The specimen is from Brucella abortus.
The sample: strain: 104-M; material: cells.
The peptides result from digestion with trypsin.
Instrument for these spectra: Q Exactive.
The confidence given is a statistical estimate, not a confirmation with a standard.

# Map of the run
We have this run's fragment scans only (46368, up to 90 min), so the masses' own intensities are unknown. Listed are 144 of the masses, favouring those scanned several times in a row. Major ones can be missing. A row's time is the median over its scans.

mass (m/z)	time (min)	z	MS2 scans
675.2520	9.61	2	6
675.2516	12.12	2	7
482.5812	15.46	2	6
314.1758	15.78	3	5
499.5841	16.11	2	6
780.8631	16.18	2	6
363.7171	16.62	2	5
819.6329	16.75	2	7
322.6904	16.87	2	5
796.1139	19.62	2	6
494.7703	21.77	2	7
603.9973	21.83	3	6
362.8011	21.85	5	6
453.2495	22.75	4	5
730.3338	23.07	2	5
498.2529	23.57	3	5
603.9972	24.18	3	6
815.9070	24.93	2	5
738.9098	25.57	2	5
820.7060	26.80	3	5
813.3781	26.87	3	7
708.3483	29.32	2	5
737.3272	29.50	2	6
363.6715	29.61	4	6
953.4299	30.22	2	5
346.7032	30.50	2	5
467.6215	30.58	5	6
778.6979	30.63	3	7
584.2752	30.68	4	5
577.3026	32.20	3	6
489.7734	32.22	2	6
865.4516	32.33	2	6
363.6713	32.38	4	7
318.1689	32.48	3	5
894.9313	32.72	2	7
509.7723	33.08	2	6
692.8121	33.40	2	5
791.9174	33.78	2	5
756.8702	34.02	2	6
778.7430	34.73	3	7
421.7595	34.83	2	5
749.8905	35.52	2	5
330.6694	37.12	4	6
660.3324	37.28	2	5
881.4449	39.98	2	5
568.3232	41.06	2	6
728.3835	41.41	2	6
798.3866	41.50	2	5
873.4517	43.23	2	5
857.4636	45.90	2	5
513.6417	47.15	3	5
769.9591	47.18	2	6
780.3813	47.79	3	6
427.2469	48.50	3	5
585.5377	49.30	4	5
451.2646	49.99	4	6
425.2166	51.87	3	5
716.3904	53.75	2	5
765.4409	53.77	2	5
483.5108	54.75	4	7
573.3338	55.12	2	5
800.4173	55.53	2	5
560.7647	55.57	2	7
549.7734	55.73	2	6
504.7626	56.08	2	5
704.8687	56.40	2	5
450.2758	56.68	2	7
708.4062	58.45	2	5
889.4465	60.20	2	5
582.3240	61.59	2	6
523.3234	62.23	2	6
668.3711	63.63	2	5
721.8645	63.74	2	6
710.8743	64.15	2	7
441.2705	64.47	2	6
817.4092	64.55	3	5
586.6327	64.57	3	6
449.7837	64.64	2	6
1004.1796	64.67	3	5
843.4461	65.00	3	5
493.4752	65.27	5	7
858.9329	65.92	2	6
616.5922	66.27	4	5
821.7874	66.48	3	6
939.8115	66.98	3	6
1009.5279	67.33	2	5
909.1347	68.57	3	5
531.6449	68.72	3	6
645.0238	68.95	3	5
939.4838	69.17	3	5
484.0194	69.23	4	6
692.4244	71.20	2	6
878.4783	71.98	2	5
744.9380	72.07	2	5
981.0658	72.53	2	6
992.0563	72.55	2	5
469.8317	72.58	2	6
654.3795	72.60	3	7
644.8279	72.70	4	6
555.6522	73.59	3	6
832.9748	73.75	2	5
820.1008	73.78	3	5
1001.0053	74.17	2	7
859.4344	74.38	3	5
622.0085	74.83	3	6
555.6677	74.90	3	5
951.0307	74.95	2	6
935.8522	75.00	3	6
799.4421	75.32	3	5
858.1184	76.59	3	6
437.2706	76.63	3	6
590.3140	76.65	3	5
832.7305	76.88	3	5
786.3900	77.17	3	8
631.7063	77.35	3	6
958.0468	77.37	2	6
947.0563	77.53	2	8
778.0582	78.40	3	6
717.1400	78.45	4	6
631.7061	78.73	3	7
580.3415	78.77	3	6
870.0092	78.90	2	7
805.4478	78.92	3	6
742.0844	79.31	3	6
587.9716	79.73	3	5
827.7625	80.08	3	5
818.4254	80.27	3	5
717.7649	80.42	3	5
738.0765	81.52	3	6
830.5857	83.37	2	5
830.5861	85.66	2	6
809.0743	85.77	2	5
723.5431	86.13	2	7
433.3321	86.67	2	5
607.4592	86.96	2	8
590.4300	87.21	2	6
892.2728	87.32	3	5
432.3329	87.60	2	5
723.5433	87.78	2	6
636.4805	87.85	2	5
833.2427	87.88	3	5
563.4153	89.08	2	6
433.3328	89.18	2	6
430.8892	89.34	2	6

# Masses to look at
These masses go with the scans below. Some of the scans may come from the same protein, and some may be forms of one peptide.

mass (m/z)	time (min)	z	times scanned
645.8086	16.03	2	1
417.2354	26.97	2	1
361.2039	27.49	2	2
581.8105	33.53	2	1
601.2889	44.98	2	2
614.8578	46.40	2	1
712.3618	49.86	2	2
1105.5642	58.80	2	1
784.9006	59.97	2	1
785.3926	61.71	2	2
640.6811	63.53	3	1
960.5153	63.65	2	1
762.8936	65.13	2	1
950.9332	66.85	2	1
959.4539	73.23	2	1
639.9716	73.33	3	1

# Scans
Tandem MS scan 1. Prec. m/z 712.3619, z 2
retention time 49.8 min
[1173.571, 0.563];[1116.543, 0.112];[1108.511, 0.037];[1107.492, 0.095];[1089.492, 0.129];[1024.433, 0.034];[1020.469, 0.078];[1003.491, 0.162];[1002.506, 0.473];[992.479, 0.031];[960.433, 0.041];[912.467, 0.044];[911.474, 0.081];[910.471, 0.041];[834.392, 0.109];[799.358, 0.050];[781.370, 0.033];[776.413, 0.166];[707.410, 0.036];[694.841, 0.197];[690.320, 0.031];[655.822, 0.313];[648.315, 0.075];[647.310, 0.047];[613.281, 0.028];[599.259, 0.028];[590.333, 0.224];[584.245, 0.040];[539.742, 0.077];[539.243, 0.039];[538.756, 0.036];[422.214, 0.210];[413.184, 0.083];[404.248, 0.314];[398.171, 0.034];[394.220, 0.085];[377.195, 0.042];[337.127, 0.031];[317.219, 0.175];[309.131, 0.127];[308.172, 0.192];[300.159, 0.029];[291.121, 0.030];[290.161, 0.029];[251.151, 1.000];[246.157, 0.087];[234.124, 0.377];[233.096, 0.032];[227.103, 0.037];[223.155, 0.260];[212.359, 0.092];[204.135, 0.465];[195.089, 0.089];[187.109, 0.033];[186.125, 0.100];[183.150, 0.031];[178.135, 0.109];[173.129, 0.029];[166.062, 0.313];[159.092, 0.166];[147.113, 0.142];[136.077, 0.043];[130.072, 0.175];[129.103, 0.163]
Candidate: LHGNPEWWSIGK
Reliability: very high
Other contenders: none
Protein: L,D-TPase catalytic domain-containing protein (BruAb1_0586, Q57EH0)
Peaks accounted for:
ion	m/z
y1	147.113
y2	204.135
y3	317.219
y4	404.248
y5	590.333
y6	776.413
y8	1002.506
y9	1116.543
y10	1173.571
y11^2+	655.822
b2	251.151
b3	308.172
b4	422.214
b6	648.315
b7	834.392
b8	1020.469
b9	1107.492
y1-H2O	129.103
y2-H2O	186.125
y2-NH3	187.109
y11-NH3^2+	647.310
b3-H2O	290.161
b9-H2O	1089.492
a2	223.155
a4	394.220
a8	992.479
internal HG	195.089
internal PE	227.103
internal HGN	309.131
internal PEW	413.184
internal PEWW	599.259
imm W	159.092

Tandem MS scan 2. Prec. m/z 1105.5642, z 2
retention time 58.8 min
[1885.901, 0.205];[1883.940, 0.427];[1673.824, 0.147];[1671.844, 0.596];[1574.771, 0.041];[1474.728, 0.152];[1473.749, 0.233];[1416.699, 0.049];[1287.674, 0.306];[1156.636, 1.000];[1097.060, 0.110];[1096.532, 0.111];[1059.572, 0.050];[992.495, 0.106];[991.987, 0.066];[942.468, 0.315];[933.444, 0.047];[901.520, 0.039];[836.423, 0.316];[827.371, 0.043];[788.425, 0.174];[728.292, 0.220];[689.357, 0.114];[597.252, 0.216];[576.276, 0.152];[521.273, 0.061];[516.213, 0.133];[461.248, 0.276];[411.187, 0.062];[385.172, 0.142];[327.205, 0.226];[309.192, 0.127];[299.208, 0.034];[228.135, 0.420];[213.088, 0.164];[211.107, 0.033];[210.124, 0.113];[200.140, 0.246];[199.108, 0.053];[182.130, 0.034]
Candidate: QVVPDPTGEMPGTIVIDTANR
Reliability: very high
Other contenders: none
Protein: L,D-TPase catalytic domain-containing protein (BruAb1_0586, Q57EH0)
Peaks accounted for:
ion	m/z
y4	461.248
y5	576.276
y6	689.357
y7	788.425
y8	901.520
y10	1059.572
y11	1156.636
y12	1287.674
y13	1416.699
y14	1473.749
y15	1574.771
y16	1671.844
y16^2+	836.423
y18	1883.940
y18^2+	942.468
y19^2+	991.987
b2	228.135
b3	327.205
y18-H2O^2+	933.444
b2-H2O	210.124
b2-NH3	211.107
b3-H2O	309.192
b5-H2O	521.273
a2	200.140
a3	299.208
prec-NH3^2+	1097.060
internal PT	199.108
internal PD	213.088
internal PTGE	385.172
internal PDPT	411.187
internal PTGEM	516.213
internal PDPTGE	597.252
y19^2+ 13C	992.495

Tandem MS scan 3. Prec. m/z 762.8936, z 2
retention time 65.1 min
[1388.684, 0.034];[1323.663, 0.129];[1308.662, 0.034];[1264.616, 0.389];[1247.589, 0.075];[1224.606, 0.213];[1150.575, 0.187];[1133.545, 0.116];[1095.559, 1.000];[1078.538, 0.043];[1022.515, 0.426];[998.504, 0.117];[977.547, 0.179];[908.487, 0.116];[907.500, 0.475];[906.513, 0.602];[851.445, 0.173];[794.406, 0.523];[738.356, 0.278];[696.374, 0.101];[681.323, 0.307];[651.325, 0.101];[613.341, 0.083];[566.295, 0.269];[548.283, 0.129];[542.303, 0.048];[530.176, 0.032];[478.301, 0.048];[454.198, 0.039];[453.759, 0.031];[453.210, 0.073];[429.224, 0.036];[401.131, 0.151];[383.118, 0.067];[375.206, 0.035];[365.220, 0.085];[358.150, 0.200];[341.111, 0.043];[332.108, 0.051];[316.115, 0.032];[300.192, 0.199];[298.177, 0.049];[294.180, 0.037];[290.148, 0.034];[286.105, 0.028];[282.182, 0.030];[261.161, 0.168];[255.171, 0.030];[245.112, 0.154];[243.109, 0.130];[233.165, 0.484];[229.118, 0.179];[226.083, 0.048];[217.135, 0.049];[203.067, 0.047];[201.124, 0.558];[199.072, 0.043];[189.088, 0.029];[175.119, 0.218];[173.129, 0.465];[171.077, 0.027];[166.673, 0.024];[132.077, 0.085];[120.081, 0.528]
Candidate: FLNQDIIDLYDR
Reliability: very high
Other contenders: none
Protein: L,D-TPase catalytic domain-containing protein (BruAb1_0586, Q57EH0)
Peaks accounted for:
ion	m/z
y1	175.119
y2	290.148
y3	453.210
y4	566.295
y5	681.323
y6	794.406
y7	907.500
y8	1022.515
y9	1150.575
y10	1264.616
b2	261.161
b3	375.206
y4-H2O	548.283
y9-NH3	1133.545
y10-NH3	1247.589
a2	233.165
internal DI-CO	201.124
internal DI	229.118
internal NQ	243.109
imm F	120.081
Probably co-isolated: ESSDEAPLSMLAFK (2+), giving y2 294.180, y3 365.220, y4 478.301, y6 696.374, y8 906.513, y9 977.547, y12 1308.662

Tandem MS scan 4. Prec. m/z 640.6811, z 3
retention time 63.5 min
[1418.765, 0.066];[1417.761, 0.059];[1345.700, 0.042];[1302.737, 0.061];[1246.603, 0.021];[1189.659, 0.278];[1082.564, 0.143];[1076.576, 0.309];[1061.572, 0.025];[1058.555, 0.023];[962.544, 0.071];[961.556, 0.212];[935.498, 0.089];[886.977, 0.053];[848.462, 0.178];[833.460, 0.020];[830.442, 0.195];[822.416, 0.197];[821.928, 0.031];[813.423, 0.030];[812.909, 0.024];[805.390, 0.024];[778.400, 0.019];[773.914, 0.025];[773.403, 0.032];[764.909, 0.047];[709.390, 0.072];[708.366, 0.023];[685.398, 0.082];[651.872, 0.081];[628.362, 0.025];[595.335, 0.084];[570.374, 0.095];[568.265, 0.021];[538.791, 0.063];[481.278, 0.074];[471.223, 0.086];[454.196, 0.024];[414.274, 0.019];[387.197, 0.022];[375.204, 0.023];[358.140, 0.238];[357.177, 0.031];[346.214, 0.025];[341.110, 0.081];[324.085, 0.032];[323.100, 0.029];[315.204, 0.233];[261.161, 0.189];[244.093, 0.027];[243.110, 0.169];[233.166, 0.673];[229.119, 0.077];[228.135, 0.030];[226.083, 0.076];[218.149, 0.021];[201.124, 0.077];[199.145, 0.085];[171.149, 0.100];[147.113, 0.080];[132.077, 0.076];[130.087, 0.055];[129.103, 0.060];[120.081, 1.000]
Compared with scan 3, this peptide measures about 395.25 Da heavier. The peaks in common include scan 3's b2 and b3. Shifted by that mass: scan 3's y1 to 570.374 (y5 here), y2 to 685.398 (y6 here), y3 to 848.462 (y7 here), y4 to 961.556 (y8 here), y5 to 1076.576 (y9 here).
Candidate: FLNQDIIDLYDRVPAK
Reliability: very high
Other contenders: none
Protein: L,D-TPase catalytic domain-containing protein (BruAb1_0586, Q57EH0)
Peaks accounted for:
ion	m/z
y1	147.113
y2	218.149
y3	315.204
y4	414.274
y5	570.374
y6	685.398
y7	848.462
y8	961.556
y8^2+	481.278
y9	1076.576
y9^2+	538.791
y10	1189.659
y10^2+	595.335
y11	1302.737
y11^2+	651.872
y12	1417.761
y12^2+	709.390
y14^2+	830.442
y15^2+	886.977
b2	261.161
b3	375.204
y1-H2O	129.103
y1-NH3	130.087
y2-NH3	201.124
y9-H2O	1058.555
y13-NH3^2+	764.909
y14-NH3^2+	821.928
a2	233.166
internal LN	228.135
internal DI	229.119
internal NQ	243.110
internal QD	244.093
internal QDI	357.177
internal LNQD	471.223
imm F	120.081
y12 13C	1418.765
Probably co-isolated: VVFINTGFLDR (2+), giving b2 199.145, b3 346.214, y6 708.366, y7 822.416, y8 935.498, y9 1082.564

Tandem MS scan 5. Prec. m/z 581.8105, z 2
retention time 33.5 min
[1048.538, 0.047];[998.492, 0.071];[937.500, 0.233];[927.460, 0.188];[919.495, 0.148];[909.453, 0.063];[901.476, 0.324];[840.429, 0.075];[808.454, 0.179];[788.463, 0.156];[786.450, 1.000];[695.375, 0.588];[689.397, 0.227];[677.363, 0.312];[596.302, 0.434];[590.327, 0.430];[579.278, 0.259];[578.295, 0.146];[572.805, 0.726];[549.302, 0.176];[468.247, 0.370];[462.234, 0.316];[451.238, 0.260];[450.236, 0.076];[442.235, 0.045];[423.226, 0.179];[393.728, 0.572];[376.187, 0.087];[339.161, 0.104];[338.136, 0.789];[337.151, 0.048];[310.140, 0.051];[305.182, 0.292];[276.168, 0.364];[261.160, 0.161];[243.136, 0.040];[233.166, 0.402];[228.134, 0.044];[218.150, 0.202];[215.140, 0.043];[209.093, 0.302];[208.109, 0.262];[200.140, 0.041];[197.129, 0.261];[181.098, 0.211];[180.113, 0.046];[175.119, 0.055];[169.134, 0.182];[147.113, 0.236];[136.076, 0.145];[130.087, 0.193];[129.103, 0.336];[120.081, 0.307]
Candidate: QPELVQYSAK
Reliability: very high
Other contenders: none
Protein: L,D-TPase catalytic domain-containing protein (BruAb1_0586, Q57EH0)
Peaks accounted for:
ion	m/z
y1	147.113
y2	218.150
y3	305.182
y5	596.302
y7	808.454
y8	937.500
b4	468.247
b6	695.375
y1-H2O	129.103
y1-NH3	130.087
y2-H2O	200.140
y5-H2O	578.295
y5-NH3	579.278
y8-H2O	919.495
b2-H2O	208.109
b2-NH3	209.093
b3-H2O	337.151
b3-NH3	338.136
b4-H2O	450.236
b5-H2O	549.302
b6-H2O	677.363
b7-H2O	840.429
b8-H2O	927.460
b9-H2O	998.492
prec-H2O^2+	572.805
internal EL-CO	215.140
internal VQ	228.134
internal EL	243.136
imm Y	136.076

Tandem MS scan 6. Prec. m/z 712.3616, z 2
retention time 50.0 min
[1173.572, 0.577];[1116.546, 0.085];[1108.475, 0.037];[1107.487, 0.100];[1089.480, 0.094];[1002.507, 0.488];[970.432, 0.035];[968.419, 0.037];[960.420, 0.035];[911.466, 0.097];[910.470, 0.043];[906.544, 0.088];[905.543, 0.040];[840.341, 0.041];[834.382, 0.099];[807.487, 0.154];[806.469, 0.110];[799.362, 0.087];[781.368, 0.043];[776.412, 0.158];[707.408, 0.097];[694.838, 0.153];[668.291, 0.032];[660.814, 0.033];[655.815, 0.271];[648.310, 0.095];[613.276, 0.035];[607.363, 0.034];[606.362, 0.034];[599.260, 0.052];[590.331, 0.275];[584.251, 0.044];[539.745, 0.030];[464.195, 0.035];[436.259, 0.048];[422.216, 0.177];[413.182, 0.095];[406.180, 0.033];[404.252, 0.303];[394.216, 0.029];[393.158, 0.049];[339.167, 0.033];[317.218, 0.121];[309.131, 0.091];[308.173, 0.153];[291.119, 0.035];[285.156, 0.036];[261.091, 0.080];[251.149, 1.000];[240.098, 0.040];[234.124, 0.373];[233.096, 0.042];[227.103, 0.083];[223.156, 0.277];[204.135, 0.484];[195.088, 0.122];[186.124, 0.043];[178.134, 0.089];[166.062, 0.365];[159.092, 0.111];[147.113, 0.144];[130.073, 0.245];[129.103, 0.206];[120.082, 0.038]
The same precursor as scan 1 and at about the same time. Shared peaks include scan 1's y3, y4, y5, y6, y8, y9, y10 and y11^2+.
Candidate: LHGNPEWWSIGK
Reliability: very high
Other contenders: none
Protein: L,D-TPase catalytic domain-containing protein (BruAb1_0586, Q57EH0)
Peaks accounted for:
ion	m/z
y1	147.113
y2	204.135
y3	317.218
y4	404.252
y5	590.331
y6	776.412
y8	1002.507
y9	1116.546
y10	1173.572
y11^2+	655.815
b2	251.149
b3	308.173
b4	422.216
b6	648.310
b7	834.382
y1-H2O	129.103
y2-H2O	186.124
b9-H2O	1089.480
a2	223.156
internal HG	195.088
internal PE	227.103
internal HGN	309.131
internal PEW	413.182
internal PEWW	599.260
imm W	159.092

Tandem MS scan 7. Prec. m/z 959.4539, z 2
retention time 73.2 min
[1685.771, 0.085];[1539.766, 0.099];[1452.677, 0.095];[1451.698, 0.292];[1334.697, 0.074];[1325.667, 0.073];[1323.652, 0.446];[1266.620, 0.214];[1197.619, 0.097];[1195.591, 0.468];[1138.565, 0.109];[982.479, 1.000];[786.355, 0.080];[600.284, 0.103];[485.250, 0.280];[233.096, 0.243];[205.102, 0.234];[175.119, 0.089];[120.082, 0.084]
Candidate: TMFSGAGAGGVPVWDYFR
Reliability: very high
Other contenders: none
Protein: Maltose/maltodextrin transport system permease protein MalG (BruAb1_0232, Q57FE5)
Peaks accounted for:
ion	m/z
y1	175.119
y3	485.250
y4	600.284
y5	786.355
y7	982.479
y9	1138.565
y10	1195.591
y11	1266.620
y12	1323.652
y14	1451.698
b2	233.096
a2	205.102
imm F	120.082

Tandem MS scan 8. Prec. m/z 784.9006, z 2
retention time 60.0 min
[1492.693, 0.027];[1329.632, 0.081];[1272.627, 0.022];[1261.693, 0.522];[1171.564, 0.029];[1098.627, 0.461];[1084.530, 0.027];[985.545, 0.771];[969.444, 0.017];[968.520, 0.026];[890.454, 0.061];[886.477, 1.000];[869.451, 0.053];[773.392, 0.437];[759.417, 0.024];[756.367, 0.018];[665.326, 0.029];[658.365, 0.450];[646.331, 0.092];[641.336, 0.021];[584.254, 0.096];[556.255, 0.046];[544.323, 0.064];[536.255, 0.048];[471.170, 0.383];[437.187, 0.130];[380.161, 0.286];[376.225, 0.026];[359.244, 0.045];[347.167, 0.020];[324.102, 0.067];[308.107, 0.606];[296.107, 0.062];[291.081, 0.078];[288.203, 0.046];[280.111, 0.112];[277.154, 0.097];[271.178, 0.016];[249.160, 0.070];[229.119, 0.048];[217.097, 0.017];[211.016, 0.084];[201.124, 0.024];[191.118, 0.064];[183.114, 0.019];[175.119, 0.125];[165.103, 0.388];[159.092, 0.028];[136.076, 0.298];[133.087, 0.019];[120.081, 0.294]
Candidate: FC[Carbamidomethyl]YLVLDNGQALR
Reliability: very high
Other contenders: none
Protein: L,D-TPase catalytic domain-containing protein (BruAb1_0586, Q57EH0)
Peaks accounted for:
ion	m/z
y1	175.119
y2	288.203
y3	359.244
y5	544.323
y6	658.365
y7	773.392
y8	886.477
y9	985.545
y10	1098.627
y11	1261.693
b2	308.107
b3	471.170
b4	584.254
y2-NH3	271.178
y6-NH3	641.336
y7-NH3	756.367
y8-NH3	869.451
y9-NH3	968.520
a2	280.111
internal YL-CO	249.160
internal YL	277.154
internal C[Carbamidomethyl]Y-CO	296.107
internal C[Carbamidomethyl]Y	324.102
internal YLV	376.225
internal C[Carbamidomethyl]YL	437.187
internal C[Carbamidomethyl]YLV	536.255
imm F	120.081
imm Y	136.076
Probably co-isolated: IDSTSGDWYGTSGHMIWIGDR (3+), giving b2 229.119, y3 347.167, y5 646.331, y6 759.417, y7 890.454, y10 1171.564, y11 1272.627, y12 1329.632

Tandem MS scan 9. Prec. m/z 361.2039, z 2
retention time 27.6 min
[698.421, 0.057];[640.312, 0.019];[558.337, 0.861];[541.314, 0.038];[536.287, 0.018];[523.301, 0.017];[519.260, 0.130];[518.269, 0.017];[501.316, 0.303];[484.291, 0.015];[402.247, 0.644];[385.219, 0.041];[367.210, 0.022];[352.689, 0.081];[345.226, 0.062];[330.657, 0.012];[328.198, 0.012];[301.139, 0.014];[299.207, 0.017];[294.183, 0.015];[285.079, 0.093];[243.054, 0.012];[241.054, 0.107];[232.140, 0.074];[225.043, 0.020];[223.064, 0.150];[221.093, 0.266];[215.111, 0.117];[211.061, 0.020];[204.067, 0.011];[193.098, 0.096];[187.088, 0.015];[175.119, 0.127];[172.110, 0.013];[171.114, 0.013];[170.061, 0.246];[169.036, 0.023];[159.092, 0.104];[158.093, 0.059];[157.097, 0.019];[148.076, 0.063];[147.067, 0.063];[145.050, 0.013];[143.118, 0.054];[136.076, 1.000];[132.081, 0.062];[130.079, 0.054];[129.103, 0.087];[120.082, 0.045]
Candidate: YGVGIGR
Reliability: very high
Other contenders: none
Protein: L,D-TPase catalytic domain-containing protein (BruAb1_0586, Q57EH0)
Peaks accounted for:
ion	m/z
y1	175.119
y2	232.140
y3	345.226
y4	402.247
y5	501.316
y6	558.337
b2	221.093
y1-NH3	158.093
y2-NH3	215.111
y3-NH3	328.198
y4-NH3	385.219
y5-NH3	484.291
y6-NH3	541.314
a2	193.098
prec-NH3^2+	352.689
internal GV-CO	129.103
internal GI-CO	143.118
internal GV	157.097
internal GI	171.114
imm Y	136.076

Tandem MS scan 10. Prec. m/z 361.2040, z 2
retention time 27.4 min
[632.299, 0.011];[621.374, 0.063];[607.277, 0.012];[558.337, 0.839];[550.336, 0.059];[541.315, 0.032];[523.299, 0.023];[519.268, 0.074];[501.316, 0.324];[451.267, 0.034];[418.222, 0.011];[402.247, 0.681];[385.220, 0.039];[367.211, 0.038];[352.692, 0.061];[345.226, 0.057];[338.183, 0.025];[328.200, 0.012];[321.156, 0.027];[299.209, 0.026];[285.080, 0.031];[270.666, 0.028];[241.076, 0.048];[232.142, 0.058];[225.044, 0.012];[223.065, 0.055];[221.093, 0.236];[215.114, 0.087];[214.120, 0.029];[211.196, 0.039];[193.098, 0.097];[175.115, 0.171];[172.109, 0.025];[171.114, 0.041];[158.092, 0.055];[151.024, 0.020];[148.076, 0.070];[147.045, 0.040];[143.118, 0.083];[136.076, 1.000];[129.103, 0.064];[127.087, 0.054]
The same precursor as scan 9 and at about the same time. Recurring here: scan 9's b2, y2, y3, y4, y5 and y6.
Candidate: YGVGIGR
Reliability: very high
Other contenders: none
Protein: L,D-TPase catalytic domain-containing protein (BruAb1_0586, Q57EH0)
Peaks accounted for:
ion	m/z
y2	232.142
y3	345.226
y4	402.247
y5	501.316
y6	558.337
b2	221.093
y1-NH3	158.092
y2-NH3	215.114
y3-NH3	328.200
y4-NH3	385.220
y6-NH3	541.315
a2	193.098
prec-NH3^2+	352.692
internal GI-CO	143.118
internal GI	171.114
internal GVG	214.120
imm Y	136.076

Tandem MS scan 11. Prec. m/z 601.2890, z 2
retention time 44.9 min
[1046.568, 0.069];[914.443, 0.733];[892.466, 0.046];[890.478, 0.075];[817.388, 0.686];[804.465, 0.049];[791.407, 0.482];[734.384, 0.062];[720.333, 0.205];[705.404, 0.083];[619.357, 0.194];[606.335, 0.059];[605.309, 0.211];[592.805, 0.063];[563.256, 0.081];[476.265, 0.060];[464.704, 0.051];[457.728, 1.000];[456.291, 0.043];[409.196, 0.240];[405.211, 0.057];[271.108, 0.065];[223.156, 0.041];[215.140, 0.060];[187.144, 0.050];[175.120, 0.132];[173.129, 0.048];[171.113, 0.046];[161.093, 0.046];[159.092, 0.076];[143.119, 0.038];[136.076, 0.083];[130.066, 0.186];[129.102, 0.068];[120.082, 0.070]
Candidate: WTPPDEMVAR
Reliability: very high
Other contenders: none
Protein: L,D-TPase catalytic domain-containing protein (BruAb1_0586, Q57EH0)
Peaks accounted for:
ion	m/z
y1	175.120
y4	476.265
y5	605.309
y6	720.333
y7	817.388
y7^2+	409.196
y8	914.443
y8^2+	457.728
internal VA-CO	143.119
internal VA	171.113
imm W	159.092

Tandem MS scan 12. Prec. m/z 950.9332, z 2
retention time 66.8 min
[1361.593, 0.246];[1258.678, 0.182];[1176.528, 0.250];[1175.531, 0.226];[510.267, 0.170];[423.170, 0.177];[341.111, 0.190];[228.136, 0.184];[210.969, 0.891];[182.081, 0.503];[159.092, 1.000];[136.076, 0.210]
Candidate: VPQANVDSSYGGWVQMY
Reliability: high
Other contenders: none
Protein: L,D-TPase catalytic domain-containing protein (BruAb1_0586, Q57EH0)
Peaks accounted for:
ion	m/z
y1	182.081
b5	510.267
b12	1175.531
b13	1361.593
y3-H2O	423.170
internal VQ	228.136
imm Y	136.076
imm W	159.092
b12 13C	1176.528

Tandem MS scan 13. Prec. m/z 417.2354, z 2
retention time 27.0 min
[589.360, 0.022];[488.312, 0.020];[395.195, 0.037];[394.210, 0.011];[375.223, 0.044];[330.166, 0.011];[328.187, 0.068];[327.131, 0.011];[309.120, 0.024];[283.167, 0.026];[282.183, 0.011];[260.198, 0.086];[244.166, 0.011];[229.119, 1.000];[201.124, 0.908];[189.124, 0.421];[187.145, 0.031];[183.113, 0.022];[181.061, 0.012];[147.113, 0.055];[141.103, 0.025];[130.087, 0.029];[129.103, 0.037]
Candidate: not identified

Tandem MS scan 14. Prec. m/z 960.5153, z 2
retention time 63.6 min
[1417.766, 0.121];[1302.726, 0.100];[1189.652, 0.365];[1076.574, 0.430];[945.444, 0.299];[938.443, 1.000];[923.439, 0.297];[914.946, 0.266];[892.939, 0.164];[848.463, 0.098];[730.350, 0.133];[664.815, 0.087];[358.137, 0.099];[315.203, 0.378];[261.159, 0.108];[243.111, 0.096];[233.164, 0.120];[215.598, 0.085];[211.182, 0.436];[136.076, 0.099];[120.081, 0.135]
Same neutral mass as scan 4, at another charge and at about the same time. Recurring here: that scan's b2, y3, y7, y9, y10, y11 and y12.
Candidate: FLNQDIIDLYDRVPAK
Reliability: high
Other contenders: none
Protein: L,D-TPase catalytic domain-containing protein (BruAb1_0586, Q57EH0)
Peaks accounted for:
ion	m/z
y3	315.203
y7	848.463
y9	1076.574
y10	1189.652
y11	1302.726
y12	1417.766
b2	261.159
a2	233.164
internal NQD	358.137
imm F	120.081
imm Y	136.076

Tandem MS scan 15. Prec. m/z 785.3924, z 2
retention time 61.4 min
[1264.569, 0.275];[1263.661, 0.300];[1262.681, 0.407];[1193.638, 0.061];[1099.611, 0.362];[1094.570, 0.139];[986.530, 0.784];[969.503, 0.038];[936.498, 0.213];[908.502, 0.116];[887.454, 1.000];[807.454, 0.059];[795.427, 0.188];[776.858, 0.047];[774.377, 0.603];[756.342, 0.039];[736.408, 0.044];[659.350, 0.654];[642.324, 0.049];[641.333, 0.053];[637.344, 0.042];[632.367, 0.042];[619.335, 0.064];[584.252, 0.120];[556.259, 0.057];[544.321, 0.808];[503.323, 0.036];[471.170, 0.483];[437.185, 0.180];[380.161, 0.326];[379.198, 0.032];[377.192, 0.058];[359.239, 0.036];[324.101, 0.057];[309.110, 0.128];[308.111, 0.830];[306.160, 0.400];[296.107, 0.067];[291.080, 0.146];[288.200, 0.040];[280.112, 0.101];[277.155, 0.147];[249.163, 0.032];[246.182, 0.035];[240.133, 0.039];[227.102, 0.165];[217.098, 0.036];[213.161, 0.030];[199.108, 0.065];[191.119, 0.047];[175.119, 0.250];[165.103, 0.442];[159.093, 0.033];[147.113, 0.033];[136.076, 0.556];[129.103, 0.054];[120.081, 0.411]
Against scan 8, this peptide measures about 0.98 Da heavier. Recurring here: scan 8's b2, b3, b4, y1, y2, y3 and y5. Shifted by that mass: scan 8's y6 to 659.350, y7 to 774.377, y8 to 887.454, y9 to 986.530, y10 to 1099.611.
Candidate: FC[Carbamidomethyl]YLVLDN[Deamidated]GQALR
Reliability: very high
Other contenders: none
Protein: L,D-TPase catalytic domain-containing protein (BruAb1_0586, Q57EH0)
Peaks accounted for:
ion	m/z
y1	175.119
y2	288.200
y3	359.239
y5	544.321
y6	659.350
y7	774.377
y8	887.454
y9	986.530
y10	1099.611
y11	1262.681
b2	308.111
b3	471.170
b4	584.252
y6-NH3	642.324
y9-NH3	969.503
b11-H2O	1264.569
a2	280.112
a4	556.259
internal LV	213.161
internal YL	277.155
internal C[Carbamidomethyl]Y-CO	296.107
internal C[Carbamidomethyl]Y	324.101
internal C[Carbamidomethyl]YL	437.185
imm F	120.081
imm Y	136.076

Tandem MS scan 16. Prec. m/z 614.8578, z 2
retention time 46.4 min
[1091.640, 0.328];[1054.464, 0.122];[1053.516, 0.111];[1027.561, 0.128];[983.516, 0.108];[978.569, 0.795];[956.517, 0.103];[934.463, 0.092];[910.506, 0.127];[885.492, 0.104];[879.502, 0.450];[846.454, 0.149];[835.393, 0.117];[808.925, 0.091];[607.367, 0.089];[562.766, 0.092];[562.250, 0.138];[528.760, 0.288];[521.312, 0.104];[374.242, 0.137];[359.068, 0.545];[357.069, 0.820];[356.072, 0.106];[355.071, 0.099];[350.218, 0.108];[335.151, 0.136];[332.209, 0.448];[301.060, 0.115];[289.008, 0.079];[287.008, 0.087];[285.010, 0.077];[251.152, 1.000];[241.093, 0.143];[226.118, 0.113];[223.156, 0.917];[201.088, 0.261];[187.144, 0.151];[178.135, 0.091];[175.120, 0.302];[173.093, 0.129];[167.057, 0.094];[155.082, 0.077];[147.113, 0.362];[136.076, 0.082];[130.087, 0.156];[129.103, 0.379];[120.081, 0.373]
Candidate: HLVSGLTFGAVK
Reliability: very high
Other contenders: none
Protein: Maltose/maltodextrin transport system permease protein MalG (BruAb1_0232, Q57FE5)
Peaks accounted for:
ion	m/z
y1	147.113
y4	374.242
y5	521.312
y9	879.502
y10	978.569
y11	1091.640
b2	251.152
b3	350.218
b6	607.367
y1-H2O	129.103
y1-NH3	130.087
b3-H2O	332.209
a2	223.156
imm F	120.081

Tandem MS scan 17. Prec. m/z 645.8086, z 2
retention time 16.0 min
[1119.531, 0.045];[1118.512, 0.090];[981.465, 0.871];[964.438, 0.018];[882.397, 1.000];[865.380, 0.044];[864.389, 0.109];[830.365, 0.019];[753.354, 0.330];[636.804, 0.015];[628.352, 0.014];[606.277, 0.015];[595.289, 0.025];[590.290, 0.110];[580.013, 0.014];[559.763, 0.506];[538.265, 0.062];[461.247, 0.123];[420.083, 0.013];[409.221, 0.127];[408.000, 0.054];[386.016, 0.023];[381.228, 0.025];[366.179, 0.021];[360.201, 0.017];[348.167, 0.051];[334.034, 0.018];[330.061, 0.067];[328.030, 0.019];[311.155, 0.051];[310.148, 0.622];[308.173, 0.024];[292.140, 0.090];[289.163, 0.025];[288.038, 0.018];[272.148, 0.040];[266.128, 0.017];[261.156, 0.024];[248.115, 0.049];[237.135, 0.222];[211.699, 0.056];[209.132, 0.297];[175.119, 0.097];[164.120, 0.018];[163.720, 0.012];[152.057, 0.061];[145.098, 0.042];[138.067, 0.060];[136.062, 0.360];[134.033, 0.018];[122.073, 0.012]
Candidate: none found

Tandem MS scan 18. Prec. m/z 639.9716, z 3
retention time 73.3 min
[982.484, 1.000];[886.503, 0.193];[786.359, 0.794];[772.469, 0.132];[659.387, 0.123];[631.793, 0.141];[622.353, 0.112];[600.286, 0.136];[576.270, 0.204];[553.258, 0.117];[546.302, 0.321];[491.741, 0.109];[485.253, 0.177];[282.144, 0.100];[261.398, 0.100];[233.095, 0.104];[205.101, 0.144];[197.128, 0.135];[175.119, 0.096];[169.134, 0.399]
Same neutral mass as scan 7, in a different charge state and at about the same time. Recurring here: that scan's b2, y1, y3, y4, y5 and y7.
Candidate: TMFSGAGAGGVPVWDYFR
Reliability: high
Other contenders: none
Protein: Maltose/maltodextrin transport system permease protein MalG (BruAb1_0232, Q57FE5)
Peaks accounted for:
ion	m/z
y1	175.119
y3	485.253
y4	600.286
y5	786.359
y7	982.484
y7^2+	491.741
b2	233.095
a2	205.101
internal VP-CO	169.134
internal VP	197.128

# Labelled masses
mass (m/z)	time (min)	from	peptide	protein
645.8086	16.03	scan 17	unknown	-
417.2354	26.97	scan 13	unknown	-
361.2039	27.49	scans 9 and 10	YGVGIGR	L,D-TPase catalytic domain-containing protein (Q57EH0)
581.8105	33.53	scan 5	QPELVQYSAK	L,D-TPase catalytic domain-containing protein (Q57EH0)
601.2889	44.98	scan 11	WTPPDEMVAR	L,D-TPase catalytic domain-containing protein (Q57EH0)
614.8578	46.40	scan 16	HLVSGLTFGAVK	Maltose/maltodextrin transport system permease protein MalG (Q57FE5)
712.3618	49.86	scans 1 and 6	LHGNPEWWSIGK	L,D-TPase catalytic domain-containing protein (Q57EH0)
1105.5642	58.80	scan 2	QVVPDPTGEMPGTIVIDTANR	L,D-TPase catalytic domain-containing protein (Q57EH0)
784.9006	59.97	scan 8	FC[Carbamidomethyl]YLVLDNGQALR	L,D-TPase catalytic domain-containing protein (Q57EH0)
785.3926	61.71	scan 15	FC[Carbamidomethyl]YLVLDN[Deamidated]GQALR	L,D-TPase catalytic domain-containing protein (Q57EH0)
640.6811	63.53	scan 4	FLNQDIIDLYDRVPAK	L,D-TPase catalytic domain-containing protein (Q57EH0)
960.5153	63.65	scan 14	FLNQDIIDLYDRVPAK	L,D-TPase catalytic domain-containing protein (Q57EH0)
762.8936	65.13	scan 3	FLNQDIIDLYDR	L,D-TPase catalytic domain-containing protein (Q57EH0)
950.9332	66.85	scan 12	VPQANVDSSYGGWVQMY	L,D-TPase catalytic domain-containing protein (Q57EH0)
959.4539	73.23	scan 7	TMFSGAGAGGVPVWDYFR	Maltose/maltodextrin transport system permease protein MalG (Q57FE5)
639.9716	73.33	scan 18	TMFSGAGAGGVPVWDYFR	Maltose/maltodextrin transport system permease protein MalG (Q57FE5)

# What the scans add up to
- Scans 1, 2, 3, 4, 5, 6, 8, 9, 10, 11, 12, 14 and 15: 9 peptides of L,D-TPase catalytic domain-containing protein (BruAb1_0586, Q57EH0). These scans cover residues 47-63, 88-128, 148-167, 197-208 and 217-232 of its 238 residues.
- Scans 7, 16 and 18: 2 peptides of Maltose/maltodextrin transport system permease protein MalG (BruAb1_0232, Q57FE5). These scans cover residues 69-86 and 279-290 of its 291 residues.